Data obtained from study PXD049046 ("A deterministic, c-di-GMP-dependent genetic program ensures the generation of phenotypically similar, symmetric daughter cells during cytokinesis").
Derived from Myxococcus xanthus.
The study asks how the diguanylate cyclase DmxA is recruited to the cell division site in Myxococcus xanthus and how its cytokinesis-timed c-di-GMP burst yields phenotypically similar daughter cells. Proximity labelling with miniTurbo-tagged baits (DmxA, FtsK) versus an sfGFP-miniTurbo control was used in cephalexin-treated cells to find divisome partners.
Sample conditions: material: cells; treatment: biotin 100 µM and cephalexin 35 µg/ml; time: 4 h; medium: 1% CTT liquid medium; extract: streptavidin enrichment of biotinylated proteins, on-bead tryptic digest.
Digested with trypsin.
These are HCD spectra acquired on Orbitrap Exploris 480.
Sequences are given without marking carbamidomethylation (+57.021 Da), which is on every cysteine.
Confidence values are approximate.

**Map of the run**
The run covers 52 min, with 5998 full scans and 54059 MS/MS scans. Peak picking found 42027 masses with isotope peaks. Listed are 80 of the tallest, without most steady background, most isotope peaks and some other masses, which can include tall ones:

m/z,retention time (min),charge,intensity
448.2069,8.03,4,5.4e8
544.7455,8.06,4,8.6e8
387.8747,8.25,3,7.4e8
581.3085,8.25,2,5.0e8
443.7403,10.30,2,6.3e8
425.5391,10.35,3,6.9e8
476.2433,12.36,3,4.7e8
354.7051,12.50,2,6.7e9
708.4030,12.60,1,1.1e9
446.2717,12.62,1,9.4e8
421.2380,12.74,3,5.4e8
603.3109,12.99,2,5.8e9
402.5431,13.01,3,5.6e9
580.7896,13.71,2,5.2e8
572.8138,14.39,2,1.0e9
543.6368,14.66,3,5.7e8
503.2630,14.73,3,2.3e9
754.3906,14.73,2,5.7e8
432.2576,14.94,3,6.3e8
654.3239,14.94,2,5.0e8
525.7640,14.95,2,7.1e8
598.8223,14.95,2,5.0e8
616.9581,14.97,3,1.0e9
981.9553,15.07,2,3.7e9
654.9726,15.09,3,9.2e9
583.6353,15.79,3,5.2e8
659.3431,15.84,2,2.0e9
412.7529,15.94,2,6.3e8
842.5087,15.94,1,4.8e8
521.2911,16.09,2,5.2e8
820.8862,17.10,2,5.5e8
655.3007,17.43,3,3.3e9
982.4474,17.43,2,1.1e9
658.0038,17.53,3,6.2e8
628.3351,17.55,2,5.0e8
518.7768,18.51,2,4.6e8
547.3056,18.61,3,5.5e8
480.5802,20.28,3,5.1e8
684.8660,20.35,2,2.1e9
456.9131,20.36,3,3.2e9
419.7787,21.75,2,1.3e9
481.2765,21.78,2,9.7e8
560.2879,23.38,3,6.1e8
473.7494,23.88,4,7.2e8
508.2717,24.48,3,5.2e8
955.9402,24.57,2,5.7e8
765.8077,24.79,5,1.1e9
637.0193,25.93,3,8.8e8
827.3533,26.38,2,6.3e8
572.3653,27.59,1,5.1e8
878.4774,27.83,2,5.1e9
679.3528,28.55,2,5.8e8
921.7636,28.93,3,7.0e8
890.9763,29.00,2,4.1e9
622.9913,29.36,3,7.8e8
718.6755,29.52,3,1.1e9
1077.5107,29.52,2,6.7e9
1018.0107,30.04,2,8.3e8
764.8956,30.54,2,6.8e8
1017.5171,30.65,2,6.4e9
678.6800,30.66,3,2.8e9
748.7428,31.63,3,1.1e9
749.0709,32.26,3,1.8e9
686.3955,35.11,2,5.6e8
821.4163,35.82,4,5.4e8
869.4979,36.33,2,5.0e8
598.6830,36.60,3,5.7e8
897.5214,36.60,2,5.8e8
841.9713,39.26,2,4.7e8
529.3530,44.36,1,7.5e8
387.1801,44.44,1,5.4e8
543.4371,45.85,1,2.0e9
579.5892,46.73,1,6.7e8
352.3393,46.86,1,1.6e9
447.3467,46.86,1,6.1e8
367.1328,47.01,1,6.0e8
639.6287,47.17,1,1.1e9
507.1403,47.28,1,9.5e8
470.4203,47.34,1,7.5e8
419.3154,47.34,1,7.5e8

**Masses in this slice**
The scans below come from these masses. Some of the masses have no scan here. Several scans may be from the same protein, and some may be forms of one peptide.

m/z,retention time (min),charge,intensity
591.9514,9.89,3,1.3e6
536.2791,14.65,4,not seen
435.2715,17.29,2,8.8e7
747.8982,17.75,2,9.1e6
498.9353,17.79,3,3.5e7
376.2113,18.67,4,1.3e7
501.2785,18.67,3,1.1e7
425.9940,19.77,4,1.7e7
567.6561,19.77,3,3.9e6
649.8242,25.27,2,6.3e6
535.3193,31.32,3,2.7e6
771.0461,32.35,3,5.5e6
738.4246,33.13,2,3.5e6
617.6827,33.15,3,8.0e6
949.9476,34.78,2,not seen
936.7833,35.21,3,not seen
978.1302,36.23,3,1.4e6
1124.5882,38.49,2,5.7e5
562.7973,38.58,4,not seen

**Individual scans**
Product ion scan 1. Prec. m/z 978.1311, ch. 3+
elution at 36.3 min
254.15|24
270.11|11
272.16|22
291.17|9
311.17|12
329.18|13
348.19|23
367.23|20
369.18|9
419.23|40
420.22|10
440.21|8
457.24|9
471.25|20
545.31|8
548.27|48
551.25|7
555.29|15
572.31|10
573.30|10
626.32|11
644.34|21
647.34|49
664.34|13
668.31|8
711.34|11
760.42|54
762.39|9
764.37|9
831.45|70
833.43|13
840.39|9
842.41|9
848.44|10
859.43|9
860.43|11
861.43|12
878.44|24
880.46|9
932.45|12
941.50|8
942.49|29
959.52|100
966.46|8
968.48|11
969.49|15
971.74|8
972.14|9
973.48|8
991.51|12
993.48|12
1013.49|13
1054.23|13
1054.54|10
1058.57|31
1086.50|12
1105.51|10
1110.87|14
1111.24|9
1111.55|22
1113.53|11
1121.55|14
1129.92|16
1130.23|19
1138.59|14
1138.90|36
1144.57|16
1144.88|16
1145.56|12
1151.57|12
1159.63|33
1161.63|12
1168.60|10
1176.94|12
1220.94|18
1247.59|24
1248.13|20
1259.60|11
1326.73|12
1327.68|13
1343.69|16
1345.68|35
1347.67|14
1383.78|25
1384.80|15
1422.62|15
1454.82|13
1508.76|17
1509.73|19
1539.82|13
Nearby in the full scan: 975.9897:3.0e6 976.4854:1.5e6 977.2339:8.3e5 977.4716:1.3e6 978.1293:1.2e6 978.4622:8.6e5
Ion assignments:
  291.17 y3
  348.19 y4
  419.23 y5
  548.27 y6
  647.34 y7
  760.42 y8
  831.45 y9
  959.52 y10
  1058.57 y11
  1159.63 y12
  1345.68 y14
  1508.76 y15
  272.16 b3
  573.30 b6
  644.34 b7
  878.44 b9
  993.48 b10
  1422.62 b14
  941.50 y10-H2O
  942.49 y10-NH3
  471.25 y10-H2O^2
  1327.68 y14-H2O
  664.34 y14-H2O^2
  254.15 b3-H2O
  367.23 b4-H2O
  555.29 b6-H2O
  626.32 b7-H2O
  860.43 b9-H2O
  545.31 a6
  311.17 TVQ-H2O internal
  329.18 TVQ internal
  861.43 b9-H2O isotope
Peptide call: GLTIGMASFDGENEYGETVQALVEAGGSK selected as M+2
Match probability: 99%
From: WGR domain protein (MXAN_2892, Q1D8C0)

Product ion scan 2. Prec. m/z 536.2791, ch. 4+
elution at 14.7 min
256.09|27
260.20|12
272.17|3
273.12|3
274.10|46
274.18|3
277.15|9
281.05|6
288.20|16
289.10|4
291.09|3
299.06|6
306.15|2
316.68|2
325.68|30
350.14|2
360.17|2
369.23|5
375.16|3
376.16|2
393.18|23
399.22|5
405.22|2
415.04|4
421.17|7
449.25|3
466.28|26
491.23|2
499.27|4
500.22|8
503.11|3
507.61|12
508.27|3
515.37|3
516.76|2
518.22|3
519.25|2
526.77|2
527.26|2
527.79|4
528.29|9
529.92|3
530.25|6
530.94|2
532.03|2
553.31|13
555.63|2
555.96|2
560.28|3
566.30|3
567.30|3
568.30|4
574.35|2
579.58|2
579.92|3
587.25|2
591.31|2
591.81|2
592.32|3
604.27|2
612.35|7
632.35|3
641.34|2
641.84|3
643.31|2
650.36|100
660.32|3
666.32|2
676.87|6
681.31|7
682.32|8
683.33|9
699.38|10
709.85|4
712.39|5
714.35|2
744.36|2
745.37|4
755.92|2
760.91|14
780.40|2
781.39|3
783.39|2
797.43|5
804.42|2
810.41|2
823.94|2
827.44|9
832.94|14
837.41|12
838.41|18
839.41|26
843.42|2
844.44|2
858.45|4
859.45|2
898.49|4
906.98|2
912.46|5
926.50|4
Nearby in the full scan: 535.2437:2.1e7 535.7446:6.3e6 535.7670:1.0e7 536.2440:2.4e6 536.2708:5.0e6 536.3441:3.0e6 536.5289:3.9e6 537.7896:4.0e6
Ion assignments:
  274.18 y2
  515.37 y4
  612.35 y10^2
  676.87 y11^2
  712.39 y12^2
  760.91 y13^2
  507.61 y13^3
  832.94 y15^2
  555.63 y15^3
  823.94 y15-H2O^2
  518.22 b5-NH3
  604.27 b6-H2O
  532.03 p-NH3^4
  555.96 y15^3 isotope
Peptide call: TQTFGSPAEAQKEHDKLVR
Match probability: 90%
From: WGR domain protein (MXAN_2892, Q1D8C0)
Looks chimeric with: ASDFPSPPPR, 2+, precursor 535.77. Ions: y2 272.17, b3 274.10, y3 369.23, b4 421.17, y4 466.28, y5 553.31, y6 650.36, y7 797.43, y8 912.46

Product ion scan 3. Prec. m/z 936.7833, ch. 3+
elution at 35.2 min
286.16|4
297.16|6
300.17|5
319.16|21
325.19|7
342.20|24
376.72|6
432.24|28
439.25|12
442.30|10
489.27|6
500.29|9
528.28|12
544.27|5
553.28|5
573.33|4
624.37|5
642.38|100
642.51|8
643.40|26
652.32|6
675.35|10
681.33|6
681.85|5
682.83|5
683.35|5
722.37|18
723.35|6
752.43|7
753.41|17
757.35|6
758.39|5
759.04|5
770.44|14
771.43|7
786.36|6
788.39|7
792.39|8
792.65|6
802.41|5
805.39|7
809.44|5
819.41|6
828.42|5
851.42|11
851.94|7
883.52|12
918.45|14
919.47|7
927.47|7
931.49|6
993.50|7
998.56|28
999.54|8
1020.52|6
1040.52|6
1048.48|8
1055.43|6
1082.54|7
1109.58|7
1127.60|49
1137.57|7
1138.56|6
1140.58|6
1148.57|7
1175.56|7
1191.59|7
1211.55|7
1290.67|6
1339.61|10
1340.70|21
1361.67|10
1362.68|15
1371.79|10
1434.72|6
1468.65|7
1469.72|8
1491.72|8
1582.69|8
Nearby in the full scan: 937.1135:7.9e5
Ion assignments:
  319.16 y3
  432.24 y4
  642.38 y6
  770.44 y7
  883.52 y8
  998.56 y9
  1127.60 y10
  1340.70 y13
  1469.72 y14
  342.20 b3
  528.28 b4
  675.35 b5
  819.41 b7
  1048.48 b9
  1211.55 b10
  1339.61 b12
  1468.65 b13
  1582.69 b15
  624.37 y6-H2O
  752.43 y7-H2O
  753.41 y7-NH3
  376.72 y7-H2O^2
  1109.58 y10-H2O
  286.16 VW internal
Peptide call: LEVWFGSDNYGAEGGVEDIQPILDGK
Match probability: 99%
From: WGR domain protein (MXAN_2892, Q1D8C0)

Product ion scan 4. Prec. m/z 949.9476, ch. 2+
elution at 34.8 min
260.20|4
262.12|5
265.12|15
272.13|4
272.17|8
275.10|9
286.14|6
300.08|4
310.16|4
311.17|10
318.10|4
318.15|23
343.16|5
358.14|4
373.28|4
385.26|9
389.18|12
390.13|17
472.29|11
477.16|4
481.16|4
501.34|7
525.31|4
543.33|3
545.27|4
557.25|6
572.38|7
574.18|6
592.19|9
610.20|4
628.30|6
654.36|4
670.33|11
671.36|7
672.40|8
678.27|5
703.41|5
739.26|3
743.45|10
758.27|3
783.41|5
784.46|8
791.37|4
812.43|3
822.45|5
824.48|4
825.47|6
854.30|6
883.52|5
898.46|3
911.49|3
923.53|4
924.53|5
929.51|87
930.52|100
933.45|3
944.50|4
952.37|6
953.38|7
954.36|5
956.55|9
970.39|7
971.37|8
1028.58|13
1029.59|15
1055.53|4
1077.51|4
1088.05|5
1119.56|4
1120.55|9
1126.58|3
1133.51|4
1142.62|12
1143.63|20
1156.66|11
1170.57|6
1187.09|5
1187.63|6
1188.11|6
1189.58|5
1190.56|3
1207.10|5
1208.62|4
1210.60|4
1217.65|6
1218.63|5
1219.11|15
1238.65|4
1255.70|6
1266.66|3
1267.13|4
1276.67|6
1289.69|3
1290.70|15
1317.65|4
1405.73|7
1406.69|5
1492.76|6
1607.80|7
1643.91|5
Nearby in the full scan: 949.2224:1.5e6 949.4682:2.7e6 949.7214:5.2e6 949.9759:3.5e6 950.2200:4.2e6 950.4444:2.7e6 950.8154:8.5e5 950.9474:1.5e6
Ion assignments:
  260.20 y2
  373.28 y3
  501.34 y5
  572.38 y6
  703.41 y7
  929.51 y9
  1028.58 y10
  1142.62 y11
  1289.69 y12
  610.20 b5
  970.39 b8
  911.49 y9-H2O
  275.10 b2-H2O
  390.13 b3-H2O
  477.16 b4-H2O
  592.19 b5-H2O
  739.26 b6-H2O
  952.37 b8-H2O
  265.12 a2
  300.08 DSD-H2O internal
  311.17 NVP internal
  318.10 DSD internal
  358.14 PEM internal
  481.16 YDSD internal
  930.52 y9 isotope
  953.38 b8-H2O isotope
  1029.59 y10 isotope
Peptide call: EYDSDFNVPEMAGALLK
Match probability: 99%
From: WGR domain protein (MXAN_2892, Q1D8C0)
Looks chimeric with: TSEPNVYAVGDIIPTPMLAHM[Oxidation]ASAECVVAVEHIAGK, 4+, precursor 949.22. Ions: y5 525.31, b6 628.30, y6 654.36, y9 923.53, b11 1133.51

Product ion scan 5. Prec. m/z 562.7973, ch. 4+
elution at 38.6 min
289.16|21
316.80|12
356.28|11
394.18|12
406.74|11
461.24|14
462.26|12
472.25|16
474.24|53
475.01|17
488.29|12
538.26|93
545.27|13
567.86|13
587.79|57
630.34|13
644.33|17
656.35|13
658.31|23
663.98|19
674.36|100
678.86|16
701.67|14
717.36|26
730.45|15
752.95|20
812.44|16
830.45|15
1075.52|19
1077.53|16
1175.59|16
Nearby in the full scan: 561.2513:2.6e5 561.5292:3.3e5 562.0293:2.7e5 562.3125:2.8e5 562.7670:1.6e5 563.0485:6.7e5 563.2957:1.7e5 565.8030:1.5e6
Ion assignments:
  289.16 y3
  474.24 y5
  674.36 y7
  812.44 y16^2
  1075.52 b10
  538.26 b10^2
  587.79 b11^2
  644.33 b12^2
  656.35 y7-H2O
  472.25 y10-H2O^2
  678.86 b13-H2O^2
Peptide call: VGDPQQHALEVLSTVLSGQGGR
Match probability: 90%
From: Peptidase, M16 (Pitrilysin) family (MXAN_1141, Q1DD72)

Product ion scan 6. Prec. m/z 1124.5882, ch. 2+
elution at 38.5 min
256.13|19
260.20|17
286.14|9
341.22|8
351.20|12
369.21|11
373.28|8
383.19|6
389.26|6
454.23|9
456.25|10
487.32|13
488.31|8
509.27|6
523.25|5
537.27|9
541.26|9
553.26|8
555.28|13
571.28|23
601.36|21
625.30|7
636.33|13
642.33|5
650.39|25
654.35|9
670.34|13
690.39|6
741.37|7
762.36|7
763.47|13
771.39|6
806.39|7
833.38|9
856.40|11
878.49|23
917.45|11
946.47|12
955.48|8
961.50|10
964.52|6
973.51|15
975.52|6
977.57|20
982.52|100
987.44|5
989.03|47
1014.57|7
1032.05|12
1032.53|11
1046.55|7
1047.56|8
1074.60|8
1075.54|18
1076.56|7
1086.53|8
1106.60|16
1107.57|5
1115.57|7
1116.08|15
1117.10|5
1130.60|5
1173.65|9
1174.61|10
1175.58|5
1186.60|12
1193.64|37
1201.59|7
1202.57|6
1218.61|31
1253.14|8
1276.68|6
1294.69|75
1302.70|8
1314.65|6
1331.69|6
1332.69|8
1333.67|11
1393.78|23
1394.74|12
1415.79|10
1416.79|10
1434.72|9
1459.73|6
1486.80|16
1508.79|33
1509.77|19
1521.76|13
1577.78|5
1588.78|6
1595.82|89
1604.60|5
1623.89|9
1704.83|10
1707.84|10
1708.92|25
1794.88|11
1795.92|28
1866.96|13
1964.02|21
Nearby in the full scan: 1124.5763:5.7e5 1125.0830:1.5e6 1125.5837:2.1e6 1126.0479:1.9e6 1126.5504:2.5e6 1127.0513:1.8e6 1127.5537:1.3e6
Ion assignments:
  961.50 y10
  1074.60 y11
  1173.65 y12
  1302.70 y13
  1415.79 y14
  1486.80 y15
  1623.89 y16
  989.03 y19^2
  1046.55 y20^2
  625.30 b6
  762.36 b7
  833.38 b8
  946.47 b9
  1115.57 p-H2O^2
  1116.08 p-NH3^2
  1416.79 y14 isotope
Peptide call: VGDPQQHALEVLSTVLSGQGGR
Match probability: 90%
From: Peptidase, M16 (Pitrilysin) family (MXAN_1141, Q1DD72)

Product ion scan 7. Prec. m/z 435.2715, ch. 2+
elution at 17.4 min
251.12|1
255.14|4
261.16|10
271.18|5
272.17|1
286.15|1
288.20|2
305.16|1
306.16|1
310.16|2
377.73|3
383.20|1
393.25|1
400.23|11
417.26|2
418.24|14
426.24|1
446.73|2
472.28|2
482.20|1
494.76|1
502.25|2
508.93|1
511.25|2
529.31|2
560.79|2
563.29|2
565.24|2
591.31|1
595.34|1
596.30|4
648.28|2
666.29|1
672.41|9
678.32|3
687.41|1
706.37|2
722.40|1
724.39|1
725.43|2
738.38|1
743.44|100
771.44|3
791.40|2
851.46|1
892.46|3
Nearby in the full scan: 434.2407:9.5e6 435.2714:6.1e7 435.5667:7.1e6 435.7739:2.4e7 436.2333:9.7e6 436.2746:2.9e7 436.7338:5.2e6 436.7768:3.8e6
Ion assignments: none
Peptide call: no peptide assigned

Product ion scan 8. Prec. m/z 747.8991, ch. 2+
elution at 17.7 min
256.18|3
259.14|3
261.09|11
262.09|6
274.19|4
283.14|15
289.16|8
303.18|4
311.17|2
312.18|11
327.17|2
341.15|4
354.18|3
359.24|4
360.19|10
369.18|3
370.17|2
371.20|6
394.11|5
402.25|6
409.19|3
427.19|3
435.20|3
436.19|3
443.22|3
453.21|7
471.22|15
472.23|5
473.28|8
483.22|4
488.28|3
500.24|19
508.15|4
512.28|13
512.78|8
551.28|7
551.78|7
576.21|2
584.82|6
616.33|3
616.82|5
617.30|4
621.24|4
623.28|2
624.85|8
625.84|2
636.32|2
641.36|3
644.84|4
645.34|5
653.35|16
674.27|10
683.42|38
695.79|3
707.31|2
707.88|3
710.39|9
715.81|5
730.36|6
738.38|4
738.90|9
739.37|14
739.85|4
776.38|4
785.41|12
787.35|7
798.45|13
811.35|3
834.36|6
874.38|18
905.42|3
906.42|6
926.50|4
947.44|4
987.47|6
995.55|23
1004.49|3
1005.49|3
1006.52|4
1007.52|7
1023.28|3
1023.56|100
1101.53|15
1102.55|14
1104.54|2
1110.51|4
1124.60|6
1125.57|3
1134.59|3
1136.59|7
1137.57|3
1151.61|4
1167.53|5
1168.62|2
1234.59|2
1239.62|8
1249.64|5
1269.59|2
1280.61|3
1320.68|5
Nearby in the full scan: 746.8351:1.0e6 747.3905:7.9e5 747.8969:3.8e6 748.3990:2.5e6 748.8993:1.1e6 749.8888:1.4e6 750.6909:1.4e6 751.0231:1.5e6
Ion assignments:
  359.24 y3
  488.28 y4
  785.41 y7
  995.55 y9
  1124.60 y10
  1239.62 y11
  256.18 b2
  371.20 b3
  500.24 b4
  710.39 b6
  1007.52 b9
  1249.64 b11
  1320.68 b12
  354.18 b3-NH3
  483.22 b4-NH3
  616.33 b11-H2O^2
  738.90 p-H2O^2
Peptide call: VRDEPIPAEELAR
Match probability: 99%
From: Peptidase, M16 (Pitrilysin) family (MXAN_1141, Q1DD72)

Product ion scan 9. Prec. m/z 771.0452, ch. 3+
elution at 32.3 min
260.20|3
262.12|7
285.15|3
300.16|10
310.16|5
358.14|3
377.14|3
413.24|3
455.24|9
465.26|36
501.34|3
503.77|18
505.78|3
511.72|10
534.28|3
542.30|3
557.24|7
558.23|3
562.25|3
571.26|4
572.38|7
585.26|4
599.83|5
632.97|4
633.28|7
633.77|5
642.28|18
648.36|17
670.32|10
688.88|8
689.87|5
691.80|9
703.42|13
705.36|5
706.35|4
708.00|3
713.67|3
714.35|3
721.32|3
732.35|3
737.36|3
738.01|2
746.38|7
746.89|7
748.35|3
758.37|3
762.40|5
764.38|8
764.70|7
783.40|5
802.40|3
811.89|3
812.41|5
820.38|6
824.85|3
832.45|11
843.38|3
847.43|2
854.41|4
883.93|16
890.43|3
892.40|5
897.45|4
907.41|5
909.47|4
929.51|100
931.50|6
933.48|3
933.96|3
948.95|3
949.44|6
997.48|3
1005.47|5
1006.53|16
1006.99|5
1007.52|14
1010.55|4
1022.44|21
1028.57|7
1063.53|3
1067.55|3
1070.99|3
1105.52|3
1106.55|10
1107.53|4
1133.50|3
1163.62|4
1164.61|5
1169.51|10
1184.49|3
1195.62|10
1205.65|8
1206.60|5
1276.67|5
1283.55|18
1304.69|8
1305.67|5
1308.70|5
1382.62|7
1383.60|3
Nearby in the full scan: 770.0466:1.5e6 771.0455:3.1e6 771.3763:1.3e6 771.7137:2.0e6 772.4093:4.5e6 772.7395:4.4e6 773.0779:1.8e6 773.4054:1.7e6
Relative to scan 4, the neutral mass is about 412.23 Da heavier. Recurring here: scan 4's y2, y5, y6, y7, y9 and y10. Moved by the same mass: scan 4's b5 to 1022.44 (b9 here), b8 to 1382.62 (b12 here).
Ion assignments:
  260.20 y2
  501.34 y5
  572.38 y6
  703.42 y7
  832.45 y8
  929.51 y9
  465.26 y9^2
  1028.57 y10
  746.38 y14^2
  1106.55 y20^2
  285.15 b3
  542.30 b5
  705.36 b6
  820.38 b7
  907.41 b8
  1022.44 b9
  511.72 b9^2
  1169.51 b10
  585.26 b10^2
  1283.55 b11
  642.28 b11^2
  1382.62 b12
  691.80 b12^2
  505.78 y10-H2O^2
  1005.47 y18-NH3^2
  633.28 b11-H2O^2
  633.77 b11-NH3^2
  358.14 PEM internal
  377.14 DFN internal
  557.24 PEMAGA internal
Peptide call: VGQKEYDSDFNVPEMAGALLK
Match probability: 99%
From: WGR domain protein (MXAN_2892, Q1D8C0)

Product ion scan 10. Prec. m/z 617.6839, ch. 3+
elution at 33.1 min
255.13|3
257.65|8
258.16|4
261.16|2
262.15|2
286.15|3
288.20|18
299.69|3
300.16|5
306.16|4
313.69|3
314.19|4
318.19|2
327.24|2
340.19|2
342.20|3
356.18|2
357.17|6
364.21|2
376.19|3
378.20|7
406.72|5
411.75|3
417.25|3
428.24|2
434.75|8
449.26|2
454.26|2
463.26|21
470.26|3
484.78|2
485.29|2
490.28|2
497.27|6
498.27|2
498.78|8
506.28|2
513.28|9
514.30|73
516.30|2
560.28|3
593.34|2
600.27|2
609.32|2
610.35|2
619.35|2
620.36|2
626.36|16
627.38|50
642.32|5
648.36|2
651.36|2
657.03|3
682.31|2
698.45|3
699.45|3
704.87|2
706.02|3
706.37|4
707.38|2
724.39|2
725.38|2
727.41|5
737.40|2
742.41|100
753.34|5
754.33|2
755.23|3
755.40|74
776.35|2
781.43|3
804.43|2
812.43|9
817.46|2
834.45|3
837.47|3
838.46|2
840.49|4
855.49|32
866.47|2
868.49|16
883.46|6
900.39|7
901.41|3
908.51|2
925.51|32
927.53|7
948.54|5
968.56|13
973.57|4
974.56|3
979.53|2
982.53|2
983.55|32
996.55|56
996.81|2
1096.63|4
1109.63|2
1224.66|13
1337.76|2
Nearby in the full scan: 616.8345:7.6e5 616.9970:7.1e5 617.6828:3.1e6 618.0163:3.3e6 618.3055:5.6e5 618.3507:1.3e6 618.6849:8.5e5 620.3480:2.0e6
Ion assignments:
  288.20 y2
  417.25 y3
  514.30 y4
  257.65 y4^2
  627.38 y5
  314.19 y5^2
  742.41 y6
  855.49 y7
  983.55 y9
  1096.63 y10
  513.28 b5
  626.36 b6
  313.69 b6^2
  755.40 b7
  378.20 b7^2
  868.49 b8
  434.75 b8^2
  925.51 b9
  463.26 b9^2
  996.55 b10
  498.78 b10^2
  1109.63 b11
  1224.66 b12
  497.27 y4-NH3
  610.35 y5-NH3
  724.39 y6-H2O
  725.38 y6-NH3
  838.46 y7-NH3
  908.51 y8-H2O
  737.40 b7-H2O
  454.26 b9-H2O^2
  485.29 a5
  727.41 a7
  840.49 a8
  968.56 a10
  300.16 GEL internal
  340.19 LPE internal
  357.17 GGEL internal
Peptide call: LRGGELELGAIDLPELR
Match probability: 99%
From: WGR domain protein (MXAN_2892, Q1D8C0)

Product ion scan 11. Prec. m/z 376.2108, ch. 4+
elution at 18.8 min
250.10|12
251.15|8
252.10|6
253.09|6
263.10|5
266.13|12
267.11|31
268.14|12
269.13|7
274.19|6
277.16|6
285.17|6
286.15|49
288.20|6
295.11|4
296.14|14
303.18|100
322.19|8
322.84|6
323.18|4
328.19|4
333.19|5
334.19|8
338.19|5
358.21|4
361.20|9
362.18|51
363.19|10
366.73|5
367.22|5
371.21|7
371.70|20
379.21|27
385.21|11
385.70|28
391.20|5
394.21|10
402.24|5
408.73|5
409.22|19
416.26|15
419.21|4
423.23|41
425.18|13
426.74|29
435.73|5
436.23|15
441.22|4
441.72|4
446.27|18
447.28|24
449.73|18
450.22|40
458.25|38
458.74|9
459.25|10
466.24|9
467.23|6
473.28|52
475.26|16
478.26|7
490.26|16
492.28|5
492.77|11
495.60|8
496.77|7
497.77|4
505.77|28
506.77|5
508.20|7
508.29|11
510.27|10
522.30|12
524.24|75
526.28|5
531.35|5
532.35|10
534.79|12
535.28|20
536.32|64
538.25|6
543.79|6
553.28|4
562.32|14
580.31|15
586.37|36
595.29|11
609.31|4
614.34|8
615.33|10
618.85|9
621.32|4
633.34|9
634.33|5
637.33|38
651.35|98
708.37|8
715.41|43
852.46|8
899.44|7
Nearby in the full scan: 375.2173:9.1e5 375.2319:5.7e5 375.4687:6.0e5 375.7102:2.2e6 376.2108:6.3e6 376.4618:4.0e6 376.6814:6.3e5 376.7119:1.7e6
Ion assignments:
  303.18 y2
  416.26 y3
  473.28 y4
  586.37 y5
  715.41 y6
  358.21 y6^2
  852.46 y7
  426.74 y7^2
  505.77 y9^2
  562.32 y10^2
  618.85 y11^2
  266.13 b2
  379.21 b3
  394.21 b7^2
  458.74 b8^2
  543.79 b10^2
  286.15 y2-NH3
  285.17 y5-NH3^2
  496.77 y9-H2O^2
  361.20 b3-H2O
  362.18 b3-NH3
  475.26 b4-NH3
  633.34 b6-NH3
  385.21 b7-H2O^2
  385.70 b7-NH3^2
  899.44 b8-NH3
  449.73 b8-H2O^2
  450.22 b8-NH3^2
  506.77 b9-NH3^2
  534.79 b10-H2O^2
  535.28 b10-NH3^2
  371.70 p-H2O^4
  251.15 HL internal
  296.14 GTH internal
  409.22 IGTH internal
  425.18 GTHE internal
Peptide call: QHLIGTHEIGLQR
Match probability: 99%
From: Peptidase, M16 (Pitrilysin) family (MXAN_1141, Q1DD72)

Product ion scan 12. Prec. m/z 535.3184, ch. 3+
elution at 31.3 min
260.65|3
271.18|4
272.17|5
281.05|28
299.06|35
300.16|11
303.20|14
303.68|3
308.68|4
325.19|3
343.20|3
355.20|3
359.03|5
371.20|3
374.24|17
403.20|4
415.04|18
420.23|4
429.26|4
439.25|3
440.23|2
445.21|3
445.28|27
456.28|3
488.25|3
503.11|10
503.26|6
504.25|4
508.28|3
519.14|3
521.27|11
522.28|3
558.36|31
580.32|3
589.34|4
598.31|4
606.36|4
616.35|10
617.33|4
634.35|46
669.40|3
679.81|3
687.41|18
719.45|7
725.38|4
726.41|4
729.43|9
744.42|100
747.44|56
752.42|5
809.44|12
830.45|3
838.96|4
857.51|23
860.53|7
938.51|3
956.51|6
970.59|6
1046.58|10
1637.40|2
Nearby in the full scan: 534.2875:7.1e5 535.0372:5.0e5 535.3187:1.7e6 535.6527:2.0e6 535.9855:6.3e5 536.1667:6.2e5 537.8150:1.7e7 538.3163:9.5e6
Ion assignments:
  303.20 y3
  374.24 y4
  445.28 y5
  558.36 y6
  687.41 y7
  744.42 y8
  857.51 y9
  429.26 y9^2
  970.59 y10
  420.23 b3
  521.27 b4
  634.35 b5
  747.44 b6
  860.53 b7
  1046.58 b9
  729.43 b14^2
  669.40 y7-H2O
  726.41 y8-H2O
  403.20 b3-NH3
  503.26 b4-H2O
  616.35 b5-H2O
  617.33 b5-NH3
  308.68 b5-H2O^2
  606.36 a5
  300.16 LGE internal
  325.19 QTL-H2O internal
  343.20 QTL internal
  371.20 GELA internal
  456.28 QTLL internal
Peptide call: KYQTLLLGELAAGVK
Match probability: 99%
From: WGR domain protein (MXAN_2892, Q1D8C0)

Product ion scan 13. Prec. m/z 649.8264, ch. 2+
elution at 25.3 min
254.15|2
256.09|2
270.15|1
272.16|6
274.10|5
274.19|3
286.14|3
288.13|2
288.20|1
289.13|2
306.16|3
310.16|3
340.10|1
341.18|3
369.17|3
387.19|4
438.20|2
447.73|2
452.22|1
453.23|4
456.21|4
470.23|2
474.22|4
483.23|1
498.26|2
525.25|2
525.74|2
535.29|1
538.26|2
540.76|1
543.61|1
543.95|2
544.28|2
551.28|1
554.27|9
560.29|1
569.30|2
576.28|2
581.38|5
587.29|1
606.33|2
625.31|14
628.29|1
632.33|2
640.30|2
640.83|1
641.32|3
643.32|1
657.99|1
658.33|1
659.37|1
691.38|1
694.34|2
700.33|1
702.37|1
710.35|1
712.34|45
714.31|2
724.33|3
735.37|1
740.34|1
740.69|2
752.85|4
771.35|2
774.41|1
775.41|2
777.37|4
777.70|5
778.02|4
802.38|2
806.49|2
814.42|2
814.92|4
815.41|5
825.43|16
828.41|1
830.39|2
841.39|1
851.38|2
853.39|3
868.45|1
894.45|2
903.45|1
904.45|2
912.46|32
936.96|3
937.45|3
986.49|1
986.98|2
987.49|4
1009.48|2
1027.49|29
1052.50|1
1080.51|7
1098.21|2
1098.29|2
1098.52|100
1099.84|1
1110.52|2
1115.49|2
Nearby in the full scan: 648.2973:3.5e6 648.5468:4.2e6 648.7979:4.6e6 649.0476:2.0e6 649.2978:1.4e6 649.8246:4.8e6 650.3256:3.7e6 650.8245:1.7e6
Ion assignments:
  306.16 y2
  453.23 y3
  554.27 y4
  625.31 y5
  712.34 y6
  825.43 y7
  912.46 y8
  1027.49 y9
  1098.52 y10
  272.16 b3
  387.19 b4
  474.22 b5
  289.13 y2-NH3
  694.34 y6-H2O
  894.45 y8-H2O
  447.73 y8-H2O^2
  1009.48 y9-H2O
  1080.51 y10-H2O
  540.76 y10-H2O^2
  254.15 b3-H2O
  456.21 b5-H2O
  569.30 b6-H2O
  828.41 b9-H2O
  256.09 ADS-H2O internal
  274.10 ADS internal
  286.14 VAD internal
Peptide call: TVADSLSATFMR
Match probability: 99%
From: AAA family ATPase (HNV28_35755, A0A7Y4IRY4)

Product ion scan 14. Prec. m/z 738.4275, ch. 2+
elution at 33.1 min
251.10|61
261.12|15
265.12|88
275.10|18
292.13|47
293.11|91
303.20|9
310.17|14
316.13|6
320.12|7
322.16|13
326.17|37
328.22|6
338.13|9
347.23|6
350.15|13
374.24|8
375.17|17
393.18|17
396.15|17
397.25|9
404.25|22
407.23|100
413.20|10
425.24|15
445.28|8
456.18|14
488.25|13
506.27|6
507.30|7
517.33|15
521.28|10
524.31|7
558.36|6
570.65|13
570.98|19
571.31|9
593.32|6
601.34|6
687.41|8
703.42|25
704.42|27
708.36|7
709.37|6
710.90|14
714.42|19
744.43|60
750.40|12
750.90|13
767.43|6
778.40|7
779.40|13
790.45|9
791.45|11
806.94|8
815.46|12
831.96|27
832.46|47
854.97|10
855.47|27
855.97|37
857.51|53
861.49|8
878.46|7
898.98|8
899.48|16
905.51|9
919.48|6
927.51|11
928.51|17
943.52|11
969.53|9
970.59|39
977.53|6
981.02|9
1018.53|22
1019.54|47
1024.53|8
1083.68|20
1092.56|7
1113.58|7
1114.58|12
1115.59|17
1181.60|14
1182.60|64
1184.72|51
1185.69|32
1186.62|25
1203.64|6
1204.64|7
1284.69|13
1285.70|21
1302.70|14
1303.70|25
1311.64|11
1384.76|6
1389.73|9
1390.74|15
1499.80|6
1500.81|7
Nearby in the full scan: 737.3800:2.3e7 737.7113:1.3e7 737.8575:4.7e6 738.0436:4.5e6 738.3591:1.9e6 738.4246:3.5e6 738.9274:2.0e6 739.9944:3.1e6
Compared with scan 12, the neutral mass is about 128.09 Da lighter. Recurring here: scan 12's y3, y4, y5, y6, y7, y8, y9 and y10. Moved by the same mass: scan 12's b3 to 292.13 (b2 here), b4 to 393.18 (b3 here).
Ion assignments:
  303.20 y3
  374.24 y4
  445.28 y5
  558.36 y6
  687.41 y7
  744.43 y8
  857.51 y9
  970.59 y10
  1083.68 y11
  1184.72 y12
  292.13 b2
  393.18 b3
  275.10 b2-NH3
  375.17 b3-H2O
  488.25 b4-H2O
  601.34 b5-H2O
  714.42 b6-H2O
  328.22 TLL internal
Peptide call: YQTLLLGELAAGVK
Match probability: 99%
From: WGR domain protein (MXAN_2892, Q1D8C0)

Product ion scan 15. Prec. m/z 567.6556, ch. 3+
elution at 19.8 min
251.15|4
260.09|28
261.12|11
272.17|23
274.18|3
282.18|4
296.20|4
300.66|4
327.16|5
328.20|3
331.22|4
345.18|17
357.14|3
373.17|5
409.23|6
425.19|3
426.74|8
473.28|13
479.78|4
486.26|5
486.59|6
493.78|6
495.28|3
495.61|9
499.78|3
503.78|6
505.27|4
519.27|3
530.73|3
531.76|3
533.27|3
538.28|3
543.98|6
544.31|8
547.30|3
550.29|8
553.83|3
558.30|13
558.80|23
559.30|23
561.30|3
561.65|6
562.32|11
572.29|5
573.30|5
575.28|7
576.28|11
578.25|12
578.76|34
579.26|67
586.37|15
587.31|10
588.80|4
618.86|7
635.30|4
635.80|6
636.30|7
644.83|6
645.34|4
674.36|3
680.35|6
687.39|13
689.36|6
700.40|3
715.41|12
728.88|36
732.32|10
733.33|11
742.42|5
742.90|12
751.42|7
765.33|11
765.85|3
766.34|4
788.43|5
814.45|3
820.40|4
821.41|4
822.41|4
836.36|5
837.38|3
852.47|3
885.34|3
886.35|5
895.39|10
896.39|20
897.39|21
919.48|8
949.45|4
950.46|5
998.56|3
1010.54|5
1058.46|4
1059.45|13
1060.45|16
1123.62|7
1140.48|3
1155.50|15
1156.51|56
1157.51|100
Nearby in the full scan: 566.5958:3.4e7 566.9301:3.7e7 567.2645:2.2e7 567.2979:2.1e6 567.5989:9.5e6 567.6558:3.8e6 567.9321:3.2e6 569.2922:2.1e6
Relative to scan 11, this peptide measures about 199.13 Da heavier. Recurring here: scan 11's y4, y5, y6, y7, y7^2, y10^2 and y11^2. Shifted by that mass, divided by the ion's charge: that scan's b7^2 to 493.78 (b9^2 here), b8^2 to 558.30 (b10^2 here).
Ion assignments:
  473.28 y4
  586.37 y5
  715.41 y6
  852.47 y7
  426.74 y7^2
  1010.54 y9
  1123.62 y10
  562.32 y10^2
  618.86 y11^2
  687.39 y12^2
  751.42 y13^2
  543.98 y14^3
  328.20 b3
  493.78 b9^2
  558.30 b10^2
  742.42 y13-H2O^2
  742.90 y13-NH3^2
  561.65 p-H2O^3
  544.31 y14^3 isotope
Peptide call: AKQHLIGTHEIGLQR
Match probability: 90%
From: Peptidase, M16 (Pitrilysin) family (MXAN_1141, Q1DD72)
Looks chimeric with: AVGSDIPYYCYHPR, 3+, precursor 566.60. Ions: y2 272.17, y3 409.23, y4 572.29, y5 732.32, y6 895.39, y8 1155.50

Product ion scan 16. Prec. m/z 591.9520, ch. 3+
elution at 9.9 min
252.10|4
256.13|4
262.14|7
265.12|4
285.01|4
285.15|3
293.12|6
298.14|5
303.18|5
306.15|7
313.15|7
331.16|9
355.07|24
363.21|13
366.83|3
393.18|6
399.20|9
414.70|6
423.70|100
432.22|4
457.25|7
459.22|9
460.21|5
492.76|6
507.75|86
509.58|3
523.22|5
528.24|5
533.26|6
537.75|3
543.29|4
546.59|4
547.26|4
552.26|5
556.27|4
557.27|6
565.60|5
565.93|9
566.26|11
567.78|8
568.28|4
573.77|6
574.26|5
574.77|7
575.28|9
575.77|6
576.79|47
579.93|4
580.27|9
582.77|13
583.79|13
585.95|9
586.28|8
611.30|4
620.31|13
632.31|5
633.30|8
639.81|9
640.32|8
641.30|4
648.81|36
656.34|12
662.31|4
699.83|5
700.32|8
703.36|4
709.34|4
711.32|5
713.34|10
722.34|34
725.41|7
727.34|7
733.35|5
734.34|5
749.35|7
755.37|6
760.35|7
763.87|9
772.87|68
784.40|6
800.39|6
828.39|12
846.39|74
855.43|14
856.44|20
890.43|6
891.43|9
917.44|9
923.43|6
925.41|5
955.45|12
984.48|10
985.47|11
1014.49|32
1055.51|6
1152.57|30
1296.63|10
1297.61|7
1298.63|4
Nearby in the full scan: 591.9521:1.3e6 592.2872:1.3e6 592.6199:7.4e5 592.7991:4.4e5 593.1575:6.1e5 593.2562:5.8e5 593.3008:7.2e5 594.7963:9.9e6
Ion assignments:
  262.14 y2
  399.20 y3
  528.24 y4
  656.34 y5
  784.40 y6
  855.43 y7
  984.48 y8
  1055.51 y9
  1152.57 y10
  576.79 y10^2
  620.31 y11^2
  1296.63 y12
  648.81 y12^2
  722.34 y13^2
  772.87 y14^2
  331.16 b3
  567.78 y10-H2O^2
  568.28 y10-NH3^2
  611.30 y11-H2O^2
  639.81 y12-H2O^2
  713.34 y13-H2O^2
  763.87 y14-H2O^2
  828.39 y15-NH3^2
  313.15 b3-H2O
  460.21 b4-H2O
  585.95 p-H2O^3
  586.28 p-NH3^3
  298.14 PAE internal
  306.15 TFG internal
  393.18 TFGS internal
Peptide call: TQTFGSPAEAQKEHDK
Match probability: 99%
From: WGR domain protein (MXAN_2892, Q1D8C0)

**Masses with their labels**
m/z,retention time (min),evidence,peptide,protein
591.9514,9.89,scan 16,TQTFGSPAEAQKEHDK,WGR domain protein (Q1D8C0)
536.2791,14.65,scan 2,TQTFGSPAEAQKEHDKLVR,WGR domain protein (Q1D8C0)
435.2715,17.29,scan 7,unknown,-
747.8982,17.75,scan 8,VRDEPIPAEELAR,"Peptidase, M16 (Pitrilysin) family (Q1DD72)"
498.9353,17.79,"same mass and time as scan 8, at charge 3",VRDEPIPAEELAR,"Peptidase, M16 (Pitrilysin) family (Q1DD72)"
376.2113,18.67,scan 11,QHLIGTHEIGLQR,"Peptidase, M16 (Pitrilysin) family (Q1DD72)"
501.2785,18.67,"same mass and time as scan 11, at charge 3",QHLIGTHEIGLQR,"Peptidase, M16 (Pitrilysin) family (Q1DD72)"
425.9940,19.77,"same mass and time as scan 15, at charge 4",AKQHLIGTHEIGLQR,"Peptidase, M16 (Pitrilysin) family (Q1DD72)"
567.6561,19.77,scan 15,AKQHLIGTHEIGLQR,"Peptidase, M16 (Pitrilysin) family (Q1DD72)"
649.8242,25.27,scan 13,TVADSLSATFMR,AAA family ATPase (A0A7Y4IRY4)
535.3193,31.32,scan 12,KYQTLLLGELAAGVK,WGR domain protein (Q1D8C0)
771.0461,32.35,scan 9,VGQKEYDSDFNVPEMAGALLK,WGR domain protein (Q1D8C0)
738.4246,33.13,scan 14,YQTLLLGELAAGVK,WGR domain protein (Q1D8C0)
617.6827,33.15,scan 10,LRGGELELGAIDLPELR,WGR domain protein (Q1D8C0)
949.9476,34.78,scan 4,EYDSDFNVPEMAGALLK,WGR domain protein (Q1D8C0)
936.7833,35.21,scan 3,LEVWFGSDNYGAEGGVEDIQPILDGK,WGR domain protein (Q1D8C0)
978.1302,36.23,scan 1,GLTIGMASFDGENEYGETVQALVEAGGSK selected as M+2,WGR domain protein (Q1D8C0)
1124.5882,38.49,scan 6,VGDPQQHALEVLSTVLSGQGGR,"Peptidase, M16 (Pitrilysin) family (Q1DD72)"
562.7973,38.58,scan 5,VGDPQQHALEVLSTVLSGQGGR,"Peptidase, M16 (Pitrilysin) family (Q1DD72)"

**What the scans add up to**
- Scans 1, 2, 3, 4, 9, 10, 12, 14 and 16: 9 peptides of WGR domain protein (MXAN_2892, Q1D8C0). These scans cover residues 39-57, 148-162, 180-200, 209-237, 278-294 and 322-347 of its 451 residues.
- Scans 5, 6, 8, 11 and 15: 4 peptides of Peptidase, M16 (Pitrilysin) family (MXAN_1141, Q1DD72). These scans cover residues 777-798 and 851-878 of its 934 residues.